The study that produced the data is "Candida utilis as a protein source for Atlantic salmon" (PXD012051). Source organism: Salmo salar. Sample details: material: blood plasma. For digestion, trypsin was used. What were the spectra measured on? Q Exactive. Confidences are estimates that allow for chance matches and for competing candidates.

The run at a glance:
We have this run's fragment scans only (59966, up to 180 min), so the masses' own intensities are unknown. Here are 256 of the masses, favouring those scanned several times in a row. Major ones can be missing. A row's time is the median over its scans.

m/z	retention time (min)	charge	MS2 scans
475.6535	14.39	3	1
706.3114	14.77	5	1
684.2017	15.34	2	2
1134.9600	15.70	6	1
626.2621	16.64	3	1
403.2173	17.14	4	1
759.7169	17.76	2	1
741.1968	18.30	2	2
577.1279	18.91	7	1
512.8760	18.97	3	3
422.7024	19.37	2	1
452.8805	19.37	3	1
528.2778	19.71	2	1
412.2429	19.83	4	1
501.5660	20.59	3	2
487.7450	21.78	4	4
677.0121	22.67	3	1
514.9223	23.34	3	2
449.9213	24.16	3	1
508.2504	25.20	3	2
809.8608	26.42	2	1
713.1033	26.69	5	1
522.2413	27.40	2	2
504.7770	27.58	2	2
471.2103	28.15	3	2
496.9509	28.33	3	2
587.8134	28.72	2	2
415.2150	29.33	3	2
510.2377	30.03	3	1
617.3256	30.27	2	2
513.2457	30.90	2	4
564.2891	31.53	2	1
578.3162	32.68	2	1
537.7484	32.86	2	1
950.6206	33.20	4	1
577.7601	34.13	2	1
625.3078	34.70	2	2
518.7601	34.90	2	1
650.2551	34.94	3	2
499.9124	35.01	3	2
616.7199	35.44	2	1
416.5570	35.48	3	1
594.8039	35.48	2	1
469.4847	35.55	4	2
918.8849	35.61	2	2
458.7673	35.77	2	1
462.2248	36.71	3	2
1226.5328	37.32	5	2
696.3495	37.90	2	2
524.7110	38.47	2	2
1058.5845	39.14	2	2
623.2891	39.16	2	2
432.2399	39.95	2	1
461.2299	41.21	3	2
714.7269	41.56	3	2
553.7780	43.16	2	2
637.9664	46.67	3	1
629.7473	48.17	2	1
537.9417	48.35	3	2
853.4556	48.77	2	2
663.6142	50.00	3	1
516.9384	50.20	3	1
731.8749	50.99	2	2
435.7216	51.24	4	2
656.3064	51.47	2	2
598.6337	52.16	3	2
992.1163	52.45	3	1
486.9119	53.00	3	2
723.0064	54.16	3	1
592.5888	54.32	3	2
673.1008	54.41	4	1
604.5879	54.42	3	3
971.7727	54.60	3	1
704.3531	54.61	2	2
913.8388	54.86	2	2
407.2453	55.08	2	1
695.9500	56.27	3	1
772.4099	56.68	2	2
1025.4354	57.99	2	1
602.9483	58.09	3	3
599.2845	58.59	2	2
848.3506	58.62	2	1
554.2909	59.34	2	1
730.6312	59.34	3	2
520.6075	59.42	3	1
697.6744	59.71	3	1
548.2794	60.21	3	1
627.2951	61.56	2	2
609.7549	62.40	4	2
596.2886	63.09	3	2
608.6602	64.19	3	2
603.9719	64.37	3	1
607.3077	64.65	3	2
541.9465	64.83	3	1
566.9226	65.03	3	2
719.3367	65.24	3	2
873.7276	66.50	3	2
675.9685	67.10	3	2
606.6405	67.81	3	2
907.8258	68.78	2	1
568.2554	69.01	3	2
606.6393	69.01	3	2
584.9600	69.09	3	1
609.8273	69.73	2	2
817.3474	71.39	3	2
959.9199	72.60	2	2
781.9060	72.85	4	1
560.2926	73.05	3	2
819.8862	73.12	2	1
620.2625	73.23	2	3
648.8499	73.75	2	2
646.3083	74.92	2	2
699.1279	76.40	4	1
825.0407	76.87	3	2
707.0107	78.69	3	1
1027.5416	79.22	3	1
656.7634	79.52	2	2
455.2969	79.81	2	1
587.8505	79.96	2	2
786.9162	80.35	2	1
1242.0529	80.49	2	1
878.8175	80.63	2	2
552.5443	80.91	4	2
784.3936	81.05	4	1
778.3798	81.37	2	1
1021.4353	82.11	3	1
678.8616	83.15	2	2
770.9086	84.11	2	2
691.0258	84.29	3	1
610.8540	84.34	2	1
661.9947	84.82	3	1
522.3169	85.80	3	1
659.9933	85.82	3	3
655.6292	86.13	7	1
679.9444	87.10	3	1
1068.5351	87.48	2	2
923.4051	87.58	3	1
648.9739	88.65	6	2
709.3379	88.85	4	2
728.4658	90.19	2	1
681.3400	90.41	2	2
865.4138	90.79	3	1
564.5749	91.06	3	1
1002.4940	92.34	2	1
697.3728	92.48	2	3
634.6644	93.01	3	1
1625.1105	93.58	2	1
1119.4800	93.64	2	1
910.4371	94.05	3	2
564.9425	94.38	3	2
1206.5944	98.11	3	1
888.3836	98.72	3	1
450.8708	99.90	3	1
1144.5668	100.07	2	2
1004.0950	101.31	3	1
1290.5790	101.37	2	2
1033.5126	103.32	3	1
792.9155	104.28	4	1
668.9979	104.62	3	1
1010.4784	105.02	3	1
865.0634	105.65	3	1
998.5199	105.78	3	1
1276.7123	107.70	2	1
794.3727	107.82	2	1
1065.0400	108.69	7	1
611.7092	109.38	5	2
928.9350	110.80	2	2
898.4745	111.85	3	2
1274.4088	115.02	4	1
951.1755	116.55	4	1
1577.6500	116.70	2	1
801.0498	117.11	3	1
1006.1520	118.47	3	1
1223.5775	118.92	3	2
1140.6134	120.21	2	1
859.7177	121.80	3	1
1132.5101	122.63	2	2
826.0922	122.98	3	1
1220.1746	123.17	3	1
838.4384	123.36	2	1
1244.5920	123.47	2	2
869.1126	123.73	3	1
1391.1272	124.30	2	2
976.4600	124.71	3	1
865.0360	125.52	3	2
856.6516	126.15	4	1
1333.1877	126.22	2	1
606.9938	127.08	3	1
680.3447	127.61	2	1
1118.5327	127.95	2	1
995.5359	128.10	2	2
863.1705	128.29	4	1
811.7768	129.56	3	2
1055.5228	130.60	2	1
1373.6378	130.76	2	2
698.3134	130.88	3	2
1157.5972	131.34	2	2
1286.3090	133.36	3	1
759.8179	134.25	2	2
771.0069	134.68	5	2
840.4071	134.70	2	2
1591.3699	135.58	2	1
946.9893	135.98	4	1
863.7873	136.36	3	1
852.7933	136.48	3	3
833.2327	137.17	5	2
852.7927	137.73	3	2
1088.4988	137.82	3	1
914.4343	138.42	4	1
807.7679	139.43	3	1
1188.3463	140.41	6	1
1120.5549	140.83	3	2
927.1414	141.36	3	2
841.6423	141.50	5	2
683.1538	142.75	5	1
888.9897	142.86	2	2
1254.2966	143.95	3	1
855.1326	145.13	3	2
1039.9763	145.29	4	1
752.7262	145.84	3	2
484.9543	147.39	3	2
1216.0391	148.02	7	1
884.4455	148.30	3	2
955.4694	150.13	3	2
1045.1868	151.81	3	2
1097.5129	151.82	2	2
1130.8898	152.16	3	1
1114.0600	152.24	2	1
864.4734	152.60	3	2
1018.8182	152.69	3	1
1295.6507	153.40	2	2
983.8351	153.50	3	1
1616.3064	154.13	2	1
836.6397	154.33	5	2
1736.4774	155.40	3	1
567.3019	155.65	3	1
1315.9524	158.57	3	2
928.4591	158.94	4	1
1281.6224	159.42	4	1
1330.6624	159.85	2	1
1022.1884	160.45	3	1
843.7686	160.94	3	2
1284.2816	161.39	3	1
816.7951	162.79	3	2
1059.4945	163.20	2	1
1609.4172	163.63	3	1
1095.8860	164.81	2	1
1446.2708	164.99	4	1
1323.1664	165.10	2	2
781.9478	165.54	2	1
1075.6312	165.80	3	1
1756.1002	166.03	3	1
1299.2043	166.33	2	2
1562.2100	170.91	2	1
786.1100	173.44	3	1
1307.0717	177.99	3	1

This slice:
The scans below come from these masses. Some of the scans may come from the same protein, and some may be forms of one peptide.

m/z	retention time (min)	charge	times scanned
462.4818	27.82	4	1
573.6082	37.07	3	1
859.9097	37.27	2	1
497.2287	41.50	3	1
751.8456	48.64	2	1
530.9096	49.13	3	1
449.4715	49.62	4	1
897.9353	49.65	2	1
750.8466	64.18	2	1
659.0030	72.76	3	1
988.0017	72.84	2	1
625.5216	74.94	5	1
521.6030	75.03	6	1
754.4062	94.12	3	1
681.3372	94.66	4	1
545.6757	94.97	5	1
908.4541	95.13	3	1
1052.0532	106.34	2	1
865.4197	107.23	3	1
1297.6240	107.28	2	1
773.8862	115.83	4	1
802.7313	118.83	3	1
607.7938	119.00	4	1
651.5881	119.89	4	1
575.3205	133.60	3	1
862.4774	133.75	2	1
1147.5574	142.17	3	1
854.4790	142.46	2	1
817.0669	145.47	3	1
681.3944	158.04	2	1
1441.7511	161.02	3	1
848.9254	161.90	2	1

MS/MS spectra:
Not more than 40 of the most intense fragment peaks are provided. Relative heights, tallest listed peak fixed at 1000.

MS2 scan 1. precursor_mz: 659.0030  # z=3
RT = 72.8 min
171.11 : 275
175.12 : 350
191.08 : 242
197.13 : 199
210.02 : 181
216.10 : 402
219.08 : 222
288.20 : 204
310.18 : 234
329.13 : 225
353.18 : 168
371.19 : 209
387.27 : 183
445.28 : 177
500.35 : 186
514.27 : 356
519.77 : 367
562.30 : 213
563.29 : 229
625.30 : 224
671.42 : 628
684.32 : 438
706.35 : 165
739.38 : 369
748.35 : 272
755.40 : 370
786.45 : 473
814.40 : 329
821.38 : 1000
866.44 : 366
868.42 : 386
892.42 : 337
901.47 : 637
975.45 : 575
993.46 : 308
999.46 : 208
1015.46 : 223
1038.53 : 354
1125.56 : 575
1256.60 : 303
Fragment annotation: y2 310.18; y4 514.27; y6 755.40; b4 562.30; b6 706.35; b7 821.38; b8 892.42; b9 993.46; y5-17 625.30; y7-17 866.44; b9-18 975.45
Candidates, best first:
  RIYEGSDATVQLQGFYK [99%]
Protein: Inter-alpha-trypsin inhibitor heavy chain H3 (LOC106565822, A0A1S3LD30)

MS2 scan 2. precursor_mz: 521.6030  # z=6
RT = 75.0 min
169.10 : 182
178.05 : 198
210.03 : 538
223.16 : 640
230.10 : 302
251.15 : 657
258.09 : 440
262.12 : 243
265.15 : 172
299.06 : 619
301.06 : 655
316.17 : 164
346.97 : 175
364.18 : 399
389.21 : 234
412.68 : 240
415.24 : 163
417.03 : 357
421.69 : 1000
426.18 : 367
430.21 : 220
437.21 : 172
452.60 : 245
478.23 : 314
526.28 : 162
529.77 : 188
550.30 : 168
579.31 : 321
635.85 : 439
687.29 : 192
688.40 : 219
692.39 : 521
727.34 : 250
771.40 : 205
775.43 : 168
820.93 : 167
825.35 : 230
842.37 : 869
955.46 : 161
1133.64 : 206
Fragment annotation: y4 389.21; y5 526.28; y8 727.34; y8^2 364.18; y9 842.37; y9^2 421.69; y10 955.46; y10^2 478.23; b2 251.15; b4 437.21; b5 550.30; b10^2 529.77; b11^2 579.31; b12^2 635.85; b13^2 692.39; b15^2 820.93; y9-17 825.35; y9-18^2 412.68; a2 223.16; internal PA 169.10; internal PC(cam)-28 230.10; internal PC(cam) 258.09; internal FN 262.12; internal PAF 316.17; internal PC(cam)PA 426.18; internal PAFN 430.21; internal PC(cam)PAFN 687.29
Candidates, best first:
  HIADLAGHKDVILPC(cam)PAFNVIN(deam)GGSHAGNK picked at isotope +1 [90%]
Protein: Beta-enolase (ENO3, B5DGQ7)

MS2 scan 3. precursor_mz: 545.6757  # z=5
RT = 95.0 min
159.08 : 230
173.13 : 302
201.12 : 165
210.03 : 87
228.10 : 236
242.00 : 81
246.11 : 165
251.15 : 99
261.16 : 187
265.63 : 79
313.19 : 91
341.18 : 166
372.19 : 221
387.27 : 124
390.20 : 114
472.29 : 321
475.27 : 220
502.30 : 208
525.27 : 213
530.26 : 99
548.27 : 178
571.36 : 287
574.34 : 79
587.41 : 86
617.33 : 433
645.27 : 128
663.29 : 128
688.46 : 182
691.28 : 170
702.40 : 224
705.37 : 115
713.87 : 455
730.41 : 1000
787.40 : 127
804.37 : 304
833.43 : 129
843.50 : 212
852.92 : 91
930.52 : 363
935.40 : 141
Fragment annotation: y2 261.16; y3 390.20; y5 548.27; y6 663.29; b12^2 713.87; b13^2 787.40; b13^3 525.27; b14^2 852.92; y3-18 372.19; y5-18 530.26; y5-18^2 265.63
Candidates, best first:
  KFSVVDQEKIDHFMLELDGTENK picked at isotope +2 [90%]
Protein: Beta-enolase (ENO3, B5DGQ7)

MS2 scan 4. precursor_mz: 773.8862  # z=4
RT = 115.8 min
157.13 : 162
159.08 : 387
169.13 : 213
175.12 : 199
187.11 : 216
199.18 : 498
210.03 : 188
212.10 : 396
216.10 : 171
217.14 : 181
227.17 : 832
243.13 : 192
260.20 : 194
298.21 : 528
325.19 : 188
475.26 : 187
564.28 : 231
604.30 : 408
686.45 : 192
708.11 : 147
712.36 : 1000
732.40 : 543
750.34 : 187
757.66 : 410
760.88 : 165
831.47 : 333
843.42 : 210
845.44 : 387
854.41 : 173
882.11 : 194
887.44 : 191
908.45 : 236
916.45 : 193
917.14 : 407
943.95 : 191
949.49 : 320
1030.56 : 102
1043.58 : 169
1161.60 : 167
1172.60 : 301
Fragment annotation: y2 260.20; y6 686.45; y9 1043.58; y10 1172.60; b7 750.34
Candidates, best first:
  YGKDATNVGDEGGFAPNILENNEALELLK picked at isotope +1 [55%]
  something unlisted [45%]
Protein: Beta-enolase (ENO3, B5DGQ7), if the peptide is right

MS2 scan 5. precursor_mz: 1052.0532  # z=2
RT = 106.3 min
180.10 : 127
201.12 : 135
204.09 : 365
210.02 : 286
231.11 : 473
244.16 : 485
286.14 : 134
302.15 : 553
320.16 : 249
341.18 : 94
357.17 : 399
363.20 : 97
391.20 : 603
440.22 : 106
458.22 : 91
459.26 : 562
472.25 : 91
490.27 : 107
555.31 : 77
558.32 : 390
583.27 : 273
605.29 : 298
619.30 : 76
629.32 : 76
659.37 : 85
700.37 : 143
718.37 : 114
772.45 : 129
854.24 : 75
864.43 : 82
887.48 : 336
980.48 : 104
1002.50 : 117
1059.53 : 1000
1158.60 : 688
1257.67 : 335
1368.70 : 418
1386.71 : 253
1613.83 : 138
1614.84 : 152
Fragment annotation: y2 244.16; y4 459.26; y5 558.32; y6 659.37; y7 772.45; y8 887.48; y9 1002.50; y10 1059.53; y11 1158.60; y12 1257.67; y15 1613.83; b3 320.16; b4 391.20; b5 490.27; b6 605.29; b7 718.37; y3-17 341.18; y13-17 1368.70; b2-18 231.11; b3-18 302.15; b5-18 472.25; b7-18 700.37; a4 363.20; internal TV 201.12; internal AVD 286.14; internal DIQ 357.17; y15+i 1614.84
Candidates, best first:
  FTAAVDIQVVGDDLTVTNPK [99%]
Protein: Beta-enolase (ENO3, B5DGQ7)

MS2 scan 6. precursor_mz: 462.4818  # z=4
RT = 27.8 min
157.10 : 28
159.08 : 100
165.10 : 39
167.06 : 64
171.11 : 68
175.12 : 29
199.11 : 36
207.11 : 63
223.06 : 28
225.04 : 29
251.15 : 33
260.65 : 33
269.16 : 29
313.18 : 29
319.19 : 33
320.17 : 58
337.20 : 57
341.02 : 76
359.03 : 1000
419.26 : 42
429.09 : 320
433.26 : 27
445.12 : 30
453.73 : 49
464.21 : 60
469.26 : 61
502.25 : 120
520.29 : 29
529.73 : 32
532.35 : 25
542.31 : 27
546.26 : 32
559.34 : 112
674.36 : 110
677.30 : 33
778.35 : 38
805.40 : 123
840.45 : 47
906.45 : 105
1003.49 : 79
Fragment annotation: y4 559.34; y5 674.36; y6 805.40; y7 906.45; y7^2 453.73; y8 1003.49; y8^2 502.25; b3 337.20; b5^2 269.16; y4-17 542.31; b3-18 319.19; b3-17 320.17; b4-17 433.26; b5-17 520.29; b5-17^2 260.65
Candidates, best first:
  KAHISFC(cam)PTMDQQRK [99%]
Protein: Inter-alpha-trypsin inhibitor heavy chain H3 (LOC106565822, A0A1S3LD30)

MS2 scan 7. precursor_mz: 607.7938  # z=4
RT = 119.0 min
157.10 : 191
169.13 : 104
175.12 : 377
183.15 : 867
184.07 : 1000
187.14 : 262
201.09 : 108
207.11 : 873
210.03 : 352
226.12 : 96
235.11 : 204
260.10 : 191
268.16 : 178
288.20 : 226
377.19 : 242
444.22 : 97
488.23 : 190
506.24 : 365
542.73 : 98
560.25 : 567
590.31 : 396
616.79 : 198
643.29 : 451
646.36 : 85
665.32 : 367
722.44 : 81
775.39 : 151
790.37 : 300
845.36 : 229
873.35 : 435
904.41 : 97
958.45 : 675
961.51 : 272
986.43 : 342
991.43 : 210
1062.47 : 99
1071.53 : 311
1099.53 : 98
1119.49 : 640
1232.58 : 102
Fragment annotation: y1 175.12; y3 377.19; y4 506.24; y5 643.29; y6 790.37; y7 904.41; y8 991.43; y9 1062.47; y10 1119.49; y10^2 560.25; y11 1232.58; y11^2 616.79; y12^2 665.32; b7 873.35; b8 986.43; b9 1099.53; y4-18 488.23; a7 845.36; a8 958.45; a9 1071.53; internal EA 201.09; internal MQ 260.10; internal PIG 268.16
Candidates, best first:
  LAMQEFMILPIGASNFHEAMR + a sodium ion in place of a proton (+21.982 Da) (site open) [90%]
Protein: Beta-enolase (ENO3, B5DGQ7)

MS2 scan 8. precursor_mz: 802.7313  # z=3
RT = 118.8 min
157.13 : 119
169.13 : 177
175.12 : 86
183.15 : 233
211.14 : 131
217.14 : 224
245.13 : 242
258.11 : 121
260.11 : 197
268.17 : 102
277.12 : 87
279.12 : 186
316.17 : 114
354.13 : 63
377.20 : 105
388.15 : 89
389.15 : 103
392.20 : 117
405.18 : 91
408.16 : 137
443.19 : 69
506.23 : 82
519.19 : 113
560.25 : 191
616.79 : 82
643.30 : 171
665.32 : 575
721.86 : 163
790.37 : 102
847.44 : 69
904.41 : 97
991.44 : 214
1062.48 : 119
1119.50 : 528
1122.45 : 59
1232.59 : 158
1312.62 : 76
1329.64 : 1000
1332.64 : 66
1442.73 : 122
Against scan 7, the neutral mass is about 21.97 Da lighter. The peaks in common include that scan's y7, y8, y9, y10, y10^2, y11, y11^2 and y12^2.
Fragment annotation: y1 175.12; y3 377.20; y4 506.23; y5 643.30; y6 790.37; y7 904.41; y8 991.44; y9 1062.48; y10 1119.50; y10^2 560.25; y11 1232.59; y11^2 616.79; y12 1329.64; y12^2 665.32; y13 1442.73; y13^2 721.86; b3 316.17; y12-17 1312.62; a2 157.13; internal LP-28 183.15; internal LP 211.14; internal MI-28 217.14; internal MI 245.13; internal QE 258.11; internal MQ 260.11; internal PIG 268.17; internal EF 277.12; internal FM 279.12; internal MQE 389.15; internal FMI 392.20; internal QEF 405.18; internal EFM 408.16
Candidates, best first:
  LAMQEFMILPIGASNFHEAMR [98%]
Protein: Beta-enolase (ENO3, B5DGQ7)

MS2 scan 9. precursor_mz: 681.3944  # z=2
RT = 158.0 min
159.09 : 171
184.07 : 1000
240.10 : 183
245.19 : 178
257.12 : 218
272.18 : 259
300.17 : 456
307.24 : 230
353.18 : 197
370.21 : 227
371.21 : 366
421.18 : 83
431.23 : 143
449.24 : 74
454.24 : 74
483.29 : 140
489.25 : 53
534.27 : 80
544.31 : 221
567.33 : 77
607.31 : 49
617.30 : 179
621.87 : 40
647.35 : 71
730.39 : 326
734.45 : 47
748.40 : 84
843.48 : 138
Fragment annotation: y2 245.19; b2 300.17; b3 371.21; b4 534.27; b5 647.35; b6 748.40; y4-18 483.29; b6-18 730.39; b7-18 843.48; a2 272.18; internal IQQ 370.21; internal WAY 421.18; internal AYLT 449.24; immonium W 159.09
Candidates, best first:
  LWAYLTIQQLL [99%]
Protein: Inter-alpha-trypsin inhibitor heavy chain H3 (LOC106565822, A0A1S3LD30)

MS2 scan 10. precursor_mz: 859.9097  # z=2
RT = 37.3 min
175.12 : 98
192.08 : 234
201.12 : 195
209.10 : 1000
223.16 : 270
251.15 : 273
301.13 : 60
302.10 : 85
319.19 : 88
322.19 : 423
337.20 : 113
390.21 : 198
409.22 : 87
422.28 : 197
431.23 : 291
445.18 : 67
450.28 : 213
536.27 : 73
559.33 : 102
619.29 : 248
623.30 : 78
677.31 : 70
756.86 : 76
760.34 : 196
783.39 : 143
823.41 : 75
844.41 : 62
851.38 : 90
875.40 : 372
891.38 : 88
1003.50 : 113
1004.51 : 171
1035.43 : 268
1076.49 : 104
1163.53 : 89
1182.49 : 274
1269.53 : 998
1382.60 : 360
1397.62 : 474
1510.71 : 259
Against scan 6, this peptide measures about 128.09 Da lighter. The peaks in common include that scan's b3. Moved by the same mass: scan 6's y4 to 431.23 (y3 here), y6 to 677.31 (y5 here), y8 to 875.40 (y7 here).
Fragment annotation: y1 175.12; y3 431.23; y5 677.31; y7 875.40; y8 1035.43; y9 1182.49; y10 1269.53; y11 1382.60; y12^2 760.34; b3 337.20; b4 450.28; b7 844.41; b3-18 319.19; a4 422.28; internal AHI 322.19
Candidates, best first:
  KAHISFC(cam)PTMDQQR [99%]
Protein: Inter-alpha-trypsin inhibitor heavy chain H3 (LOC106565822, A0A1S3LD30)

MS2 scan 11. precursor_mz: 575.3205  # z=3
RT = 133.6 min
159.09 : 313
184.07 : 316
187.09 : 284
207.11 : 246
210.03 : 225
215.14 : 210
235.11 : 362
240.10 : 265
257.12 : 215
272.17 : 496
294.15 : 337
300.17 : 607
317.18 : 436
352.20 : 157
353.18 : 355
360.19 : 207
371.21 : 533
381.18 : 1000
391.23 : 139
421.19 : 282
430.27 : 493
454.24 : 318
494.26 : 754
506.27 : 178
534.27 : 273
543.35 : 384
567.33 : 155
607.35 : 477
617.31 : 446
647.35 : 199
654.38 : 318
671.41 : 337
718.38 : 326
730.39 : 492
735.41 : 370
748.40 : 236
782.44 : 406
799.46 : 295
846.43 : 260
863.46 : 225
Relative to scan 9, the neutral mass is about 362.17 Da heavier. The peaks in common include scan 9's b2, b3, b4, b5 and b6. Shifted by that mass: scan 9's y2 to 607.35 (y5 here).
Fragment annotation: y2 294.15; y3 381.18; y4 494.26; y5 607.35; y6 735.41; y7 863.46; b2 300.17; b3 371.21; b4 534.27; b5 647.35; b6 748.40; y3-64 317.18; y4-64 430.27; y5-64 543.35; y6-17 718.38; y7-64 799.46; y7-17 846.43; b6-18 730.39; a2 272.17; a4 506.27; internal AY-28 207.11; internal LT 215.14; internal AY 235.11; internal QQ 257.12; internal WAY 421.19; immonium W 159.09
Candidates, best first:
  LWAYLTIQQLLSM(ox)K [99%]
Protein: Inter-alpha-trypsin inhibitor heavy chain H3 (LOC106565822, A0A1S3LD30)

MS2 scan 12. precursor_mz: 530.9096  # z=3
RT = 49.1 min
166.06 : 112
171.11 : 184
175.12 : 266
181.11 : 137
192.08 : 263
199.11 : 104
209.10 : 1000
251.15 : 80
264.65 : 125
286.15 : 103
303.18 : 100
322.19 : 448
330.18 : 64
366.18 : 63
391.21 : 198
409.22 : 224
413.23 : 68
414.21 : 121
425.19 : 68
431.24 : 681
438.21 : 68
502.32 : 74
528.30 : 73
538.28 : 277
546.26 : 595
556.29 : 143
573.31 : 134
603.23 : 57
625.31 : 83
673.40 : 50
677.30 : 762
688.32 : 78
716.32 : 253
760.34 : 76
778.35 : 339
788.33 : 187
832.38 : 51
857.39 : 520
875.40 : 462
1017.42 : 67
Relative to scan 10, this peptide measures about 128.10 Da lighter. Shared peaks include scan 10's y1, y3, y5, y7 and y12^2. Shifted by that mass: that scan's b3 to 209.10 (b2 here), b4 to 322.19 (b3 here), b7 to 716.32 (b6 here).
Fragment annotation: y1 175.12; y2 303.18; y3 431.24; y4 546.26; y5 677.30; y6 778.35; y7 875.40; y7^2 438.21; y12^2 760.34; b2 209.10; b3 322.19; b4 409.22; b5 556.29; b6 716.32; y2-17 286.15; y3-18 413.23; y3-17 414.21; y7-18 857.39; y8-18 1017.42; b4-18 391.21; b5-18 538.28; a2 181.11; a6 688.32; internal PT-28 171.11; internal PT 199.11; internal HI 251.15
Candidates, best first:
  AHISFC(cam)PTMDQQR [99%]
Protein: Inter-alpha-trypsin inhibitor heavy chain H3 (LOC106565822, A0A1S3LD30)

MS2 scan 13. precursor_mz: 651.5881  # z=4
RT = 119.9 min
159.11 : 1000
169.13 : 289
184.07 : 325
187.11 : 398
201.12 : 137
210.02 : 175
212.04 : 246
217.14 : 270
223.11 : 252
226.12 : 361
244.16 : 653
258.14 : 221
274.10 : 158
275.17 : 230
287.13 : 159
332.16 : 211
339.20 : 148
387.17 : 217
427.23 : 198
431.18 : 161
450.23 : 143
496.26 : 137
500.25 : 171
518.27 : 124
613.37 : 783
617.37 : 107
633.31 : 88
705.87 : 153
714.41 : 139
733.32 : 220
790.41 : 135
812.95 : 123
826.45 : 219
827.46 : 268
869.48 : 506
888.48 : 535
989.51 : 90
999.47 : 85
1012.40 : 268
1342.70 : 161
Fragment annotation: y2 275.17; y5 613.37; y6 714.41; y8 888.48; y13 1342.70; b2 187.11; b5 518.27; y2-17 258.14; b4-18 387.17; b5-18 500.25; a2 159.11; internal TDG 274.10; internal SMI 332.16; internal PQI 339.20
Candidates, best first:
  SVSMIILLTDGMPNSGVSSTPQIQK [90%]
Protein: Inter-alpha-trypsin inhibitor heavy chain H3 (LOC106565822, A0A1S3LD30)

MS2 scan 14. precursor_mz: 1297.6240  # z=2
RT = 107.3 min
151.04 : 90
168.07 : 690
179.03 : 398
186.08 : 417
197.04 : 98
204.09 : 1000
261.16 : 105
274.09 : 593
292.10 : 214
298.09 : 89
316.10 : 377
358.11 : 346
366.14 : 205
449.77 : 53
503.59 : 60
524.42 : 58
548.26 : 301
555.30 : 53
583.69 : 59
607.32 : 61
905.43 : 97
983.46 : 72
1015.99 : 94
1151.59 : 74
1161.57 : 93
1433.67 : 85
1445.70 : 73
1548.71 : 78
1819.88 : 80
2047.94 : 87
Fragment annotation: y2 261.16; y8 905.43; y12 1433.67; y13 1548.71; b5 548.26; b10 1161.57; b12 1445.70
Candidates, best first:
  FSVVDQEKIDHFMLELDGTENK [90%]
Protein: Beta-enolase (ENO3, B5DGQ7)

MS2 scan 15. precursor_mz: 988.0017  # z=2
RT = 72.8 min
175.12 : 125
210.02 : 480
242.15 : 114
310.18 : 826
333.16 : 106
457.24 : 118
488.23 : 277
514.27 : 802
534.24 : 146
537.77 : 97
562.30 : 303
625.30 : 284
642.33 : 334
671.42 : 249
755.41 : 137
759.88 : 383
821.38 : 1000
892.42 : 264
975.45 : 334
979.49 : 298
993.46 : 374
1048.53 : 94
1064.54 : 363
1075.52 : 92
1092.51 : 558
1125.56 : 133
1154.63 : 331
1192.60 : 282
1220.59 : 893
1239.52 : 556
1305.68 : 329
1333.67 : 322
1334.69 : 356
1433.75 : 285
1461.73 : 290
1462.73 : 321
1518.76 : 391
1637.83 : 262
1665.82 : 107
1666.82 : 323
Same neutral mass as scan 1, at another charge and at about the same time. Shared peaks include scan 1's b4, b7, b8, b9, y2, y4 and y6.
Fragment annotation: y2 310.18; y3 457.24; y4 514.27; y5 642.33; y6 755.41; y10 1154.63; b4 562.30; b7 821.38; b8 892.42; b9 993.46; b10 1092.51; b11 1220.59; b12 1333.67; b13 1461.73; b14 1518.76; b14^2 759.88; b15 1665.82; y5-17 625.30; b9-18 975.45; b9-18^2 488.23; b10-17 1075.52; b10-18^2 537.77; a10 1064.54; a12 1305.68; a13 1433.75; a15 1637.83; precursor-17^2 979.49; internal QL 242.15; internal QGF 333.16; b12+i 1334.69; b13+i 1462.73
Candidates, best first:
  RIYEGSDATVQLQGFYK [99%]
Protein: Inter-alpha-trypsin inhibitor heavy chain H3 (LOC106565822, A0A1S3LD30)

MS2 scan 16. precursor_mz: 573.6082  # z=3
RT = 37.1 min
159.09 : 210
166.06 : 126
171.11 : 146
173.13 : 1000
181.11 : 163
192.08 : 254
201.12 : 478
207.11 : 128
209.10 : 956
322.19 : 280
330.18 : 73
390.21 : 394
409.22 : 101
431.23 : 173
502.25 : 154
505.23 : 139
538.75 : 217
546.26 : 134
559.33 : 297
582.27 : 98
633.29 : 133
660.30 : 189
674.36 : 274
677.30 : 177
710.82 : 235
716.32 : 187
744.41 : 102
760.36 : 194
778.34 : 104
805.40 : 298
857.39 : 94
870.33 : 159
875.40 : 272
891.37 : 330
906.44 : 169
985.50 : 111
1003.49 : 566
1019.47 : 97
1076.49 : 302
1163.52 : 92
Relative to scan 6, this peptide measures about 128.10 Da lighter. Recurring here: that scan's y4, y5, y6, y7, y8 and y8^2. Shifted by that mass: that scan's b3 to 209.10 (b2 here).
Fragment annotation: y4 559.33; y5 674.36; y6 805.40; y7 906.44; y8 1003.49; y8^2 502.25; y9 1163.52; y9^2 582.27; b2 209.10; b3 322.19; b4 409.22; b6 716.32; b13-17^2 778.34; a2 181.11; internal IS-28 173.13; internal IS 201.12
Candidates, best first:
  AHISFC(cam)PTMDQQRK [99%]
Protein: Inter-alpha-trypsin inhibitor heavy chain H3 (LOC106565822, A0A1S3LD30)

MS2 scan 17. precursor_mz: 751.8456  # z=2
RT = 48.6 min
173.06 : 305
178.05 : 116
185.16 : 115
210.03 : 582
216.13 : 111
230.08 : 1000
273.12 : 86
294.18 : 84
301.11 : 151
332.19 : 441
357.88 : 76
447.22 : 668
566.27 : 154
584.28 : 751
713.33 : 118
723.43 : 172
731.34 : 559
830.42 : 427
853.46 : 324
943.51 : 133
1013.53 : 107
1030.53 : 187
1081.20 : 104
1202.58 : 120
Fragment annotation: y3 332.19; y4 447.22; y5 584.28; y6 731.34; y7 830.42; y8 943.51; y9 1030.53; y11 1202.58; b2 173.06; b3 230.08; b4 301.11; a4 273.12
Candidates, best first:
  DGGAGDSLVFHN(deam)GQK [98%]
Protein: Microfibril-associated glycoprotein 4-like isoform X1 (LOC106591053, A0A1S3QCJ5)

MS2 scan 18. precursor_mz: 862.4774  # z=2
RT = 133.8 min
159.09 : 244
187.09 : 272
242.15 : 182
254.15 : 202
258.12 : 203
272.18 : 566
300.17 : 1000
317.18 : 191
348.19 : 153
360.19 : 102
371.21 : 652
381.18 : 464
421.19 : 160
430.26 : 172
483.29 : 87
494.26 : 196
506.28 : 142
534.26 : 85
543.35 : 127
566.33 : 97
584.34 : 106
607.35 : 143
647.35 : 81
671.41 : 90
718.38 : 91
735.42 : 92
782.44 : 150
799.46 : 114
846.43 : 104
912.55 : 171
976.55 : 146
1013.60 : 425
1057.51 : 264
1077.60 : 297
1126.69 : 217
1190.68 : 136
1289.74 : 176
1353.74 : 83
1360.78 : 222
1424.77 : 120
The same neutral mass as scan 11, in a different charge state and at about the same time. Shared peaks include scan 11's b2, b3, b5, y3, y4 and y5.
Fragment annotation: y3 381.18; y4 494.26; y5 607.35; y8 976.55; y9 1077.60; y10 1190.68; y11 1353.74; y12 1424.77; b2 300.17; b3 371.21; b5 647.35; y3-64 317.18; y4-64 430.26; y5-64 543.35; y6-64 671.41; y6-17 718.38; y7-64 799.46; y7-17 846.43; y8-64 912.55; y9-64 1013.60; y10-64 1126.69; y11-64 1289.74; y12-64 1360.78; a2 272.18; internal IQ 242.15; internal WA 258.12; internal AYL 348.19; internal WAY 421.19; internal IQQL 483.29; immonium W 159.09
Candidates, best first:
  LWAYLTIQQLLSM(ox)K [99%]
Protein: Inter-alpha-trypsin inhibitor heavy chain H3 (LOC106565822, A0A1S3LD30)

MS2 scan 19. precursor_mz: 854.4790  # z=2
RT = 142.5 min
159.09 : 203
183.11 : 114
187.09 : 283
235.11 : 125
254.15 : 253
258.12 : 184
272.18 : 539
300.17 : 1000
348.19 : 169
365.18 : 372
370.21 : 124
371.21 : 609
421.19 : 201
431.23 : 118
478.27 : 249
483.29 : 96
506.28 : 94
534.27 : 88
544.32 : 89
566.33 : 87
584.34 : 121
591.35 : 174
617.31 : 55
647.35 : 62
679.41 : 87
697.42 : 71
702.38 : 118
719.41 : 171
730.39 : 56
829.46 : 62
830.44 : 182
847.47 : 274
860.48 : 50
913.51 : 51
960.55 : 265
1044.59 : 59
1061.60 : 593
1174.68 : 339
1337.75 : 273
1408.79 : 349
Against scan 11, the neutral mass is about 16.00 Da lighter. The peaks in common include scan 11's b2, b3, b4 and b5. Shifted by that mass: scan 11's y3 to 365.18, y4 to 478.27, y5 to 591.35, y6 to 719.41, y7 to 847.47.
Fragment annotation: y3 365.18; y4 478.27; y5 591.35; y6 719.41; y7 847.47; y8 960.55; y9 1061.60; y10 1174.68; y11 1337.75; y12 1408.79; b2 300.17; b3 371.21; b4 534.27; b5 647.35; y6-17 702.38; y7-18 829.46; y7-17 830.44; b6-18 730.39; a2 272.18; a4 506.28; internal AY 235.11; internal WA 258.12; internal AYL 348.19; internal IQQ 370.21; internal WAY 421.19; internal IQQL 483.29; immonium W 159.09
Candidates, best first:
  LWAYLTIQQLLSMK [99%]
Protein: Inter-alpha-trypsin inhibitor heavy chain H3 (LOC106565822, A0A1S3LD30)

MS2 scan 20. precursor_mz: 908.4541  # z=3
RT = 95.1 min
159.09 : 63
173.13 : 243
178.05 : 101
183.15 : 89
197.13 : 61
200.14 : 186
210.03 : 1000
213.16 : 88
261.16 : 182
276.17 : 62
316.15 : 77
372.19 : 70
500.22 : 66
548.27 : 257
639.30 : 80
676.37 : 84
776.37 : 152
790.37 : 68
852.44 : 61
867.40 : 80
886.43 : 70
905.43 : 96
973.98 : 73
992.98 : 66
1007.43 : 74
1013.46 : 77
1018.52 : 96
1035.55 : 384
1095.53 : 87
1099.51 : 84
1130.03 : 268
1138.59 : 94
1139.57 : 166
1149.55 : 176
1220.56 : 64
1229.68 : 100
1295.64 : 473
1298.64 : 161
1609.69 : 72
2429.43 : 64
Fragment annotation: y2 261.16; y5 548.27; y7 776.37; y8 905.43; y9 1018.52; y10 1149.55; b2 276.17; b6 676.37; b16^2 973.98; y3-18 372.19
Candidates, best first:
  KFSVVDQEKIDHFMLELDGTENK picked at isotope +1 [90%]
Protein: Beta-enolase (ENO3, B5DGQ7)

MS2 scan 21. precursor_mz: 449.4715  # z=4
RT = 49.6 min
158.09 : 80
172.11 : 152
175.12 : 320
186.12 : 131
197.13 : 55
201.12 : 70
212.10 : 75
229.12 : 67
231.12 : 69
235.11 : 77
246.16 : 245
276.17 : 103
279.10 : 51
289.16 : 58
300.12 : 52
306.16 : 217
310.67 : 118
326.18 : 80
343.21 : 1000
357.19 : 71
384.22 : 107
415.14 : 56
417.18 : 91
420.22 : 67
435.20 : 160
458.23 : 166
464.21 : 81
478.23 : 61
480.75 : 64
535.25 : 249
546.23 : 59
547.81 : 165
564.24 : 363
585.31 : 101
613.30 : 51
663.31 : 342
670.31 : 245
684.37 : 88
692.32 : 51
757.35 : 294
Fragment annotation: y1 175.12; y2 246.16; y3 343.21; y3^2 172.11; y4 458.23; y6 670.31; y7 757.35; b4 420.22; b5 535.25; y1-17 158.09; y3-17 326.18; internal GK 186.12; internal DL-28 201.12; internal DL 229.12; internal FK 276.17; internal YD 279.10; internal SPD 300.12; internal SPDD 415.14; internal GKYD 464.21; internal DFKS 478.23
Candidates, best first:
  AGKYDLDFKSPDDPAR [99%]
Protein: Beta-enolase (ENO3, B5DGQ7)
Apparently also in the isolation window: VKMEPVVEEMR, 3+, precursor 449.57. Ions: y2 306.16; y3 435.20; y4 564.24; b5 585.31; y5 663.31; b6 684.37

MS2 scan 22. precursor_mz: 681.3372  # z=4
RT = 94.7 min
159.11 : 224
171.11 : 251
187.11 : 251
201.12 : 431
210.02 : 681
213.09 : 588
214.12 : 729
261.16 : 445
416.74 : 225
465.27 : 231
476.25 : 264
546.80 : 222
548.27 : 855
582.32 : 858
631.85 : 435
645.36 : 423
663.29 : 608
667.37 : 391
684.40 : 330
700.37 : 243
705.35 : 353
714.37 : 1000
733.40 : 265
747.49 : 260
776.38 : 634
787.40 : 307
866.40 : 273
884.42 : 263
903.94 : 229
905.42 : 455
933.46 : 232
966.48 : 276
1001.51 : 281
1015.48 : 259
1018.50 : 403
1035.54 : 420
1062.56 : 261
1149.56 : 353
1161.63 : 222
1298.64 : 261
Fragment annotation: y2 261.16; y5 548.27; y6 663.29; y7 776.38; y8 905.42; y9 1018.50; b8 933.46; b12^3 476.25; b13^2 787.40; y17-17^2 1015.48; b12-17^2 705.35
Candidates, best first:
  KFSVVDQEKIDHFMLELDGTENK [90%]
Protein: Beta-enolase (ENO3, B5DGQ7)

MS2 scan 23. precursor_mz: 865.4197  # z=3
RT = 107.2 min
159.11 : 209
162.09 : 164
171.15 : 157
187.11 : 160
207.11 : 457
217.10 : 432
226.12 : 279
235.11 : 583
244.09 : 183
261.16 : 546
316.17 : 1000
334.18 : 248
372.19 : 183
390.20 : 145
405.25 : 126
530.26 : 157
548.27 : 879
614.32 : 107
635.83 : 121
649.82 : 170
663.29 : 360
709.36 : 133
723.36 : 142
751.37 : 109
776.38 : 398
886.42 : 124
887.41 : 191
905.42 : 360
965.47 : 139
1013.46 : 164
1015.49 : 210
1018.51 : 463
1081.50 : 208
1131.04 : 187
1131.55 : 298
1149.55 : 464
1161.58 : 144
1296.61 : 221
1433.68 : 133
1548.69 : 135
The same neutral mass as scan 14, in a different charge state and at about the same time. Recurring here: that scan's b5, b10, y2, y8, y12 and y13.
Fragment annotation: y2 261.16; y3 390.20; y6 663.29; y7 776.38; y8 905.42; y9 1018.51; y10 1149.55; y11 1296.61; y12 1433.68; y13 1548.69; y18^2 1081.50; y19^2 1131.04; b2 235.11; b3 334.18; b5 548.27; b10 1161.58; b11^2 649.82; b12^2 723.36; y3-18 372.19; y8-18 887.41; y10-18 1131.55; b2-18 217.10; b3-18 316.17; b5-18 530.26; b17-17^2 1015.49; a2 207.11; internal SV-28 159.11; internal SV 187.11; internal DQ 244.09
Candidates, best first:
  FSVVDQEKIDHFMLELDGTENK [99%]
Protein: Beta-enolase (ENO3, B5DGQ7)

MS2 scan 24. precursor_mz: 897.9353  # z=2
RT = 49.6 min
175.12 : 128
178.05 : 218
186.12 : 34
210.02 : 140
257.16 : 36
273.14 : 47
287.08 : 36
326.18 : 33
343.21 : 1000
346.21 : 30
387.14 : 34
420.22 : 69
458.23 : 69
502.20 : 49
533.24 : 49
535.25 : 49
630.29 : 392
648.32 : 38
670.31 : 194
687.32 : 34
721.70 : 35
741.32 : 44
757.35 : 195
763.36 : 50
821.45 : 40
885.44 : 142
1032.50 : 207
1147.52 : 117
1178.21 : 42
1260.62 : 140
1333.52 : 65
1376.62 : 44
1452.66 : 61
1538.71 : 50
Same neutral mass as scan 21, in a different charge state and at about the same time. Shared peaks include scan 21's b4, b5, y1, y3, y4, y6 and y7.
Fragment annotation: y1 175.12; y3 343.21; y4 458.23; y6 670.31; y7 757.35; y8 885.44; y9 1032.50; y11 1260.62; y13 1538.71; b3 257.16; b4 420.22; b5 535.25; b7 763.36; b13 1452.66; y3-17 326.18; internal GK 186.12
Candidates, best first:
  AGKYDLDFKSPDDPAR [99%]
Protein: Beta-enolase (ENO3, B5DGQ7)

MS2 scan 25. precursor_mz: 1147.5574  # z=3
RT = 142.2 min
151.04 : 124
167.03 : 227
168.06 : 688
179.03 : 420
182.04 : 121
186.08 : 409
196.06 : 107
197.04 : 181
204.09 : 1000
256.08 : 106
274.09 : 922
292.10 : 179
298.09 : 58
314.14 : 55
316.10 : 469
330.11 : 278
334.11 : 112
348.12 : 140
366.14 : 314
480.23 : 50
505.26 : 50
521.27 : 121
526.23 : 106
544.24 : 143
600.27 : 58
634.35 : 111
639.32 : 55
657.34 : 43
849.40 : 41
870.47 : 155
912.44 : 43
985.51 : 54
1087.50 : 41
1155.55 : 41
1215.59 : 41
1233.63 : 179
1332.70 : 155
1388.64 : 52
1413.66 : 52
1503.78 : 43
Fragment annotation: y4 521.27; y5 634.35; y7 870.47; y8 985.51; y10 1233.63; y11 1332.70; b3 348.12; y10-18 1215.59; b3-18 330.11; b5-18 544.24; b6-18 657.34
Candidates, best first:
  EAM(ox)LTILNDLHEDDYFGIVTFDHVISTWK picked at isotope +2 [80%]
  EAM(ox)LTILN(deam)DLHEDDYFGIVTFDHVISTWK picked at isotope +1 [5%]
A deamidated peptide is hard to tell from a heavier isotope of the unmodified one.
Protein: Inter-alpha-trypsin inhibitor heavy chain H3 (LOC106565822, A0A1S3LD30)

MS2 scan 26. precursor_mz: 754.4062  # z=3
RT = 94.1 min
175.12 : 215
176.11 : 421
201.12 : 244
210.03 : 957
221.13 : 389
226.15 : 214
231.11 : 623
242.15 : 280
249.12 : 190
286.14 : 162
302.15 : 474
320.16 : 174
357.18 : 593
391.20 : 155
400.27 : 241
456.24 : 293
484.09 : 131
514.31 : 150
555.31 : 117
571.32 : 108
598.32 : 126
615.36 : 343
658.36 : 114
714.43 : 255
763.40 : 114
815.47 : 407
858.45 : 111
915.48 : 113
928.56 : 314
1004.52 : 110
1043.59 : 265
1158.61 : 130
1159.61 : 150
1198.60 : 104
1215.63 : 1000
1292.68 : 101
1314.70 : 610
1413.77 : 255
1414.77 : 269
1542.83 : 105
Fragment annotation: y1 175.12; y3 400.27; y4 514.31; y5 615.36; y6 714.43; y7 815.47; y8 928.56; y9 1043.59; y10 1158.61; y11 1215.63; y12 1314.70; y13 1413.77; b2 249.12; b3 320.16; b4 391.20; y5-17 598.32; b2-18 231.11; b3-18 302.15; b12-18 1198.60; a2 221.13; internal TV 201.12; internal PK 226.15; internal IQ 242.15; internal AVD 286.14; internal DIQ 357.18; internal VDIQ 456.24; y10+i 1159.61; y13+i 1414.77
Candidates, best first:
  FTAAVDIQVVGDDLTVTNPKR picked at isotope +2 [98%]
Protein: Beta-enolase (ENO3, B5DGQ7)

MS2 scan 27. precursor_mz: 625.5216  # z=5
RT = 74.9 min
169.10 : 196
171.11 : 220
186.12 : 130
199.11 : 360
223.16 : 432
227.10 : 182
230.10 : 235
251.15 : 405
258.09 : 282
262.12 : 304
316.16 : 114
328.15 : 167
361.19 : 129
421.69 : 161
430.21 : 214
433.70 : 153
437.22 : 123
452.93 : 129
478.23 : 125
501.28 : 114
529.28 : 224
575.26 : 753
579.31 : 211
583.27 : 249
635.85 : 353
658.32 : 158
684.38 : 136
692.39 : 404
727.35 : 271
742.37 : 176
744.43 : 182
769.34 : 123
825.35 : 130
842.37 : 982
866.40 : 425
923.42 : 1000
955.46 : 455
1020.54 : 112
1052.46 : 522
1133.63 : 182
Fragment annotation: y8 727.35; y9 842.37; y9^2 421.69; y10 955.46; y10^2 478.23; y13^2 658.32; y15^2 742.37; b2 251.15; b4 437.22; b11^2 579.31; b12^2 635.85; b13^2 692.39; y9-17 825.35; a2 223.16; internal PAF 316.16; internal FNV 361.19; internal PAFN 430.21; internal PAFNV 529.28
Candidates, best first:
  HIADLAGHKDVILPC(cam)PAFNVIN(deam)GGSHAGNK [85%]
  something unlisted [15%]
Protein: Beta-enolase (ENO3, B5DGQ7)

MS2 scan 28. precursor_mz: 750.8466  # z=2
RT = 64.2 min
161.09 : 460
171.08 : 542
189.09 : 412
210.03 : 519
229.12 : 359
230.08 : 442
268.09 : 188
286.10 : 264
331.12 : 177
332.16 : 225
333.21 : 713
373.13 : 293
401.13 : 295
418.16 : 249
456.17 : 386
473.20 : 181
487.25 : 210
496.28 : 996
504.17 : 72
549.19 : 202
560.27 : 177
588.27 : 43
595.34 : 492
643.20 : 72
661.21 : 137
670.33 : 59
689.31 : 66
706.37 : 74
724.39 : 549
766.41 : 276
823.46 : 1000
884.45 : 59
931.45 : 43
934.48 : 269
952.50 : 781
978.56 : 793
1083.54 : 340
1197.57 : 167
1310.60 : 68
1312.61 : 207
Fragment annotation: y3 333.21; y4 496.28; y5 595.34; y6 724.39; y7 823.46; y8 952.50; y9 1083.54; y10 1197.57; y11 1312.61; b2 189.09; b4 418.16; b5 549.19; y6-18 706.37; y8-18 934.48; b2-18 171.08; b3-18 286.10; b4-17 401.13; b6-17 661.21; a2 161.09; internal EV 229.12; internal DN 230.08; internal TDN 331.12
Candidates, best first:
  STDNMEVEVYSVK [99%]
Protein: Inter-alpha-trypsin inhibitor heavy chain H3 (LOC106565822, A0A1S3LD30)

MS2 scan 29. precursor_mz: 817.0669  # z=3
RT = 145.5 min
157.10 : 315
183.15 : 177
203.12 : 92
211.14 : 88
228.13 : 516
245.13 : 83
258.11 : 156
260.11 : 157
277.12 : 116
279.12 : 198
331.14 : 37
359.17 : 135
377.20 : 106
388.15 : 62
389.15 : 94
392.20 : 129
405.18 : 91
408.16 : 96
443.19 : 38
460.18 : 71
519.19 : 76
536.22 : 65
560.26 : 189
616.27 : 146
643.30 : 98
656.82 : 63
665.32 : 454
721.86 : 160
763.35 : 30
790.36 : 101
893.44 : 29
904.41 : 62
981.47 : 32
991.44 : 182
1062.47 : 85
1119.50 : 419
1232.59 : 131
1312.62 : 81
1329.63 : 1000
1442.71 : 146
Relative to scan 8, the neutral mass is about 43.01 Da heavier. Recurring here: scan 8's y9, y10, y10^2, y11, y12, y12^2, y13 and y13^2. Shifted by that mass: scan 8's b3 to 359.17.
Fragment annotation: y3 377.20; y5 643.30; y6 790.36; y7 904.41; y8 991.44; y9 1062.47; y10 1119.50; y10^2 560.26; y11 1232.59; y12 1329.63; y12^2 665.32; y13 1442.71; y13^2 721.86; b1 157.10; b2 228.13; b3 359.17; b5 616.27; b6 763.35; y12-17 1312.62; y12-17^2 656.82; internal LP-28 183.15; internal LP 211.14; internal MI 245.13; internal QE 258.11; internal MQ 260.11; internal EF 277.12; internal FM 279.12; internal AMQ 331.14; internal MQE 389.15; internal FMI 392.20; internal QEF 405.18; internal EFM 408.16; internal AMQE 460.18; internal MQEF 536.22
Candidates, best first:
  (carb)-LAMQEFMILPIGASNFHEAMR [90%]
Protein: Beta-enolase (ENO3, B5DGQ7)

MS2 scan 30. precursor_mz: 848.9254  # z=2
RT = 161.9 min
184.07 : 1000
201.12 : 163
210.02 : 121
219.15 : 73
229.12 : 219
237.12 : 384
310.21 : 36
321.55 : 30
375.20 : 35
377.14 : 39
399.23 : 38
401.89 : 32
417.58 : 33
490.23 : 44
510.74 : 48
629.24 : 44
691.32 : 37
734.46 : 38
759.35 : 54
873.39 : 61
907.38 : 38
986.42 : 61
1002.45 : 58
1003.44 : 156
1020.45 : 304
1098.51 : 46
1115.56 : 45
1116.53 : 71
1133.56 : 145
Fragment annotation: y2 237.12; b7 759.35; b8 873.39; b9 1020.45; b10 1133.56; b9-18 1002.45; b9-17 1003.44; b10-17 1116.53; internal NFL 375.20; internal DNF 377.14; internal LDNF 490.23
Candidates, best first:
  LTDNSLDNFLVEVFA [90%]
Protein: Inter-alpha-trypsin inhibitor heavy chain H3 (LOC106565822, A0A1S3LD30)

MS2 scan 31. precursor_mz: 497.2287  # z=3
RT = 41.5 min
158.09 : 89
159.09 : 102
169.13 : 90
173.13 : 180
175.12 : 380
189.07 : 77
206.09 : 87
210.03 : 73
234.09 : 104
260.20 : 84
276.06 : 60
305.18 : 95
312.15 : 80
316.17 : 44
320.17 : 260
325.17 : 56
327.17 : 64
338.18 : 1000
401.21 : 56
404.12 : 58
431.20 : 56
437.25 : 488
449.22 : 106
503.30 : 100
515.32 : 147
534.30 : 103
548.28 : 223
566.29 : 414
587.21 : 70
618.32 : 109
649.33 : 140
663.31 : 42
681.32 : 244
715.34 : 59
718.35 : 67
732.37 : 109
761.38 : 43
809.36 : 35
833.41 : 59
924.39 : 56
Fragment annotation: y1 175.12; y3 437.25; y4 566.29; y5 681.32; b3 338.18; b5 534.30; b6 649.33; b6^2 325.17; b7 809.36; b8 924.39; y1-17 158.09; y4-18 548.28; y5-18 663.31; b3-18 320.17; a2 173.13; internal DC(cam) 276.06; internal PVD 312.15; internal HPVD 449.22; internal PVDC(cam)D 587.21
Candidates, best first:
  SLHPVDC(cam)DEVYR [99%]
Protein: Microfibril-associated glycoprotein 4-like isoform X1 (LOC106591053, A0A1S3QCJ5)

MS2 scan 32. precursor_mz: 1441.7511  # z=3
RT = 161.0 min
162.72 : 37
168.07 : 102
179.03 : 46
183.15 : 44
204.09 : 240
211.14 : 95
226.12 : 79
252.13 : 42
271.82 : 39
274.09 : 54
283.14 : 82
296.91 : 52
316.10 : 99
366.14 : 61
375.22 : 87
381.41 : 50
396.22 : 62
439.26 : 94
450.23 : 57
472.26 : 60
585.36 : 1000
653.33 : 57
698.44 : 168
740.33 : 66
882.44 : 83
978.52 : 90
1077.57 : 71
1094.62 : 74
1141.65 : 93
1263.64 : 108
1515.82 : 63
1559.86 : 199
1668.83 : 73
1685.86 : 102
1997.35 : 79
Fragment annotation: y3 375.22; y5 585.36; y6 698.44; y10 1141.65; y14 1559.86; b7 882.44; b14 1685.86; b8-17 978.52; b9-17 1077.57; b11-17 1263.64; b14-17 1668.83; internal LP-28 183.15; internal LP 211.14; internal PQ 226.12; internal PQG 283.14; internal PQGI 396.22
Candidates, best first:
  QLVQHFEIVADIYEPQGIAFLDAYGTFISNELLPLVEK picked at isotope +3 [40%]
  QLVQHFEIVADIYEPQ(deam)GIAFLDAYGTFISNELLPLVEK picked at isotope +2 [20%]
  something unlisted [40%]
A deamidated peptide is hard to tell from a heavier isotope of the unmodified one.
Protein: Inter-alpha-trypsin inhibitor heavy chain H3 (LOC106565822, A0A1S3LD30), if the peptide is right

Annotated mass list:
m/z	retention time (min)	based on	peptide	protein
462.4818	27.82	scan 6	KAHISFC(cam)PTMDQQRK	Inter-alpha-trypsin inhibitor heavy chain H3 (A0A1S3LD30)
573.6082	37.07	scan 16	AHISFC(cam)PTMDQQRK	Inter-alpha-trypsin inhibitor heavy chain H3 (A0A1S3LD30)
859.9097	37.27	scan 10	KAHISFC(cam)PTMDQQR	Inter-alpha-trypsin inhibitor heavy chain H3 (A0A1S3LD30)
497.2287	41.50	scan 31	SLHPVDC(cam)DEVYR	Microfibril-associated glycoprotein 4-like isoform X1 (A0A1S3QCJ5)
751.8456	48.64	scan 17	DGGAGDSLVFHN(deam)GQK	Microfibril-associated glycoprotein 4-like isoform X1 (A0A1S3QCJ5)
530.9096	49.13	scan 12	AHISFC(cam)PTMDQQR	Inter-alpha-trypsin inhibitor heavy chain H3 (A0A1S3LD30)
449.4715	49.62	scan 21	AGKYDLDFKSPDDPAR	ENO3
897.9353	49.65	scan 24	AGKYDLDFKSPDDPAR	ENO3
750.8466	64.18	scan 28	STDNMEVEVYSVK	Inter-alpha-trypsin inhibitor heavy chain H3 (A0A1S3LD30)
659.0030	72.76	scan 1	RIYEGSDATVQLQGFYK	Inter-alpha-trypsin inhibitor heavy chain H3 (A0A1S3LD30)
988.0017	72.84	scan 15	RIYEGSDATVQLQGFYK	Inter-alpha-trypsin inhibitor heavy chain H3 (A0A1S3LD30)
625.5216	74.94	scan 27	HIADLAGHKDVILPC(cam)PAFNVIN(deam)GGSHAGNK	ENO3
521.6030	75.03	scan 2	HIADLAGHKDVILPC(cam)PAFNVIN(deam)GGSHAGNK picked at isotope +1	ENO3
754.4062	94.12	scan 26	FTAAVDIQVVGDDLTVTNPKR picked at isotope +2	ENO3
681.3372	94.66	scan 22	KFSVVDQEKIDHFMLELDGTENK	ENO3
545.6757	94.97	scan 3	KFSVVDQEKIDHFMLELDGTENK picked at isotope +2	ENO3
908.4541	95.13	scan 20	KFSVVDQEKIDHFMLELDGTENK picked at isotope +1	ENO3
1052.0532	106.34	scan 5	FTAAVDIQVVGDDLTVTNPK	ENO3
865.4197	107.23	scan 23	FSVVDQEKIDHFMLELDGTENK	ENO3
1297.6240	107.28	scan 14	FSVVDQEKIDHFMLELDGTENK	ENO3
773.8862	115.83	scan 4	YGKDATNVGDEGGFAPNILENNEALELLK picked at isotope +1 (uncertain)	ENO3, if the peptide is right
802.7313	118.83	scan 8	LAMQEFMILPIGASNFHEAMR	ENO3
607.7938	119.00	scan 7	LAMQEFMILPIGASNFHEAMR and a sodium ion in place of a proton (+21.982 Da), position not fixed by the fragments	ENO3
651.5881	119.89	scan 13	SVSMIILLTDGMPNSGVSSTPQIQK	Inter-alpha-trypsin inhibitor heavy chain H3 (A0A1S3LD30)
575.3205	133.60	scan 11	LWAYLTIQQLLSM(ox)K	Inter-alpha-trypsin inhibitor heavy chain H3 (A0A1S3LD30)
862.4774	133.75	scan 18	LWAYLTIQQLLSM(ox)K	Inter-alpha-trypsin inhibitor heavy chain H3 (A0A1S3LD30)
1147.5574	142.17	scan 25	EAM(ox)LTILNDLHEDDYFGIVTFDHVISTWK picked at isotope +2 (uncertain)	Inter-alpha-trypsin inhibitor heavy chain H3 (A0A1S3LD30)
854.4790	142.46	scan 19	LWAYLTIQQLLSMK	Inter-alpha-trypsin inhibitor heavy chain H3 (A0A1S3LD30)
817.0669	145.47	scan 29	(carb)-LAMQEFMILPIGASNFHEAMR	ENO3
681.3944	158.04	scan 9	LWAYLTIQQLL	Inter-alpha-trypsin inhibitor heavy chain H3 (A0A1S3LD30)
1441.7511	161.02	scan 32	QLVQHFEIVADIYEPQGIAFLDAYGTFISNELLPLVEK picked at isotope +3 (only a guess)	Inter-alpha-trypsin inhibitor heavy chain H3 (A0A1S3LD30), if the peptide is right
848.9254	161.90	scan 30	LTDNSLDNFLVEVFA	Inter-alpha-trypsin inhibitor heavy chain H3 (A0A1S3LD30)

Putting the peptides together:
- Scans 1, 6, 9, 10, 11, 12, 13, 15, 16, 18, 19, 25, 28 and 30: 11 peptides of Inter-alpha-trypsin inhibitor heavy chain H3 (LOC106565822, A0A1S3LD30). These scans cover residues 47-59, 230-244, 315-343, 396-420, 459-475, 517-531 and 567-580 of its 909 residues. Scan 32 may belong here too.
- Scans 2, 3, 5, 7, 8, 14, 20, 21, 22, 23, 24, 26, 27 and 29: 7 peptides of Beta-enolase (ENO3, B5DGQ7). These scans cover residues 81-103, 133-183, 254-269 and 307-327 of its 434 residues. Scan 4 may belong here too.
- Scans 17 and 31: 2 peptides of Microfibril-associated glycoprotein 4-like isoform X1 (LOC106591053, A0A1S3QCJ5). These scans cover residues 17-28 and 150-164 of its 236 residues.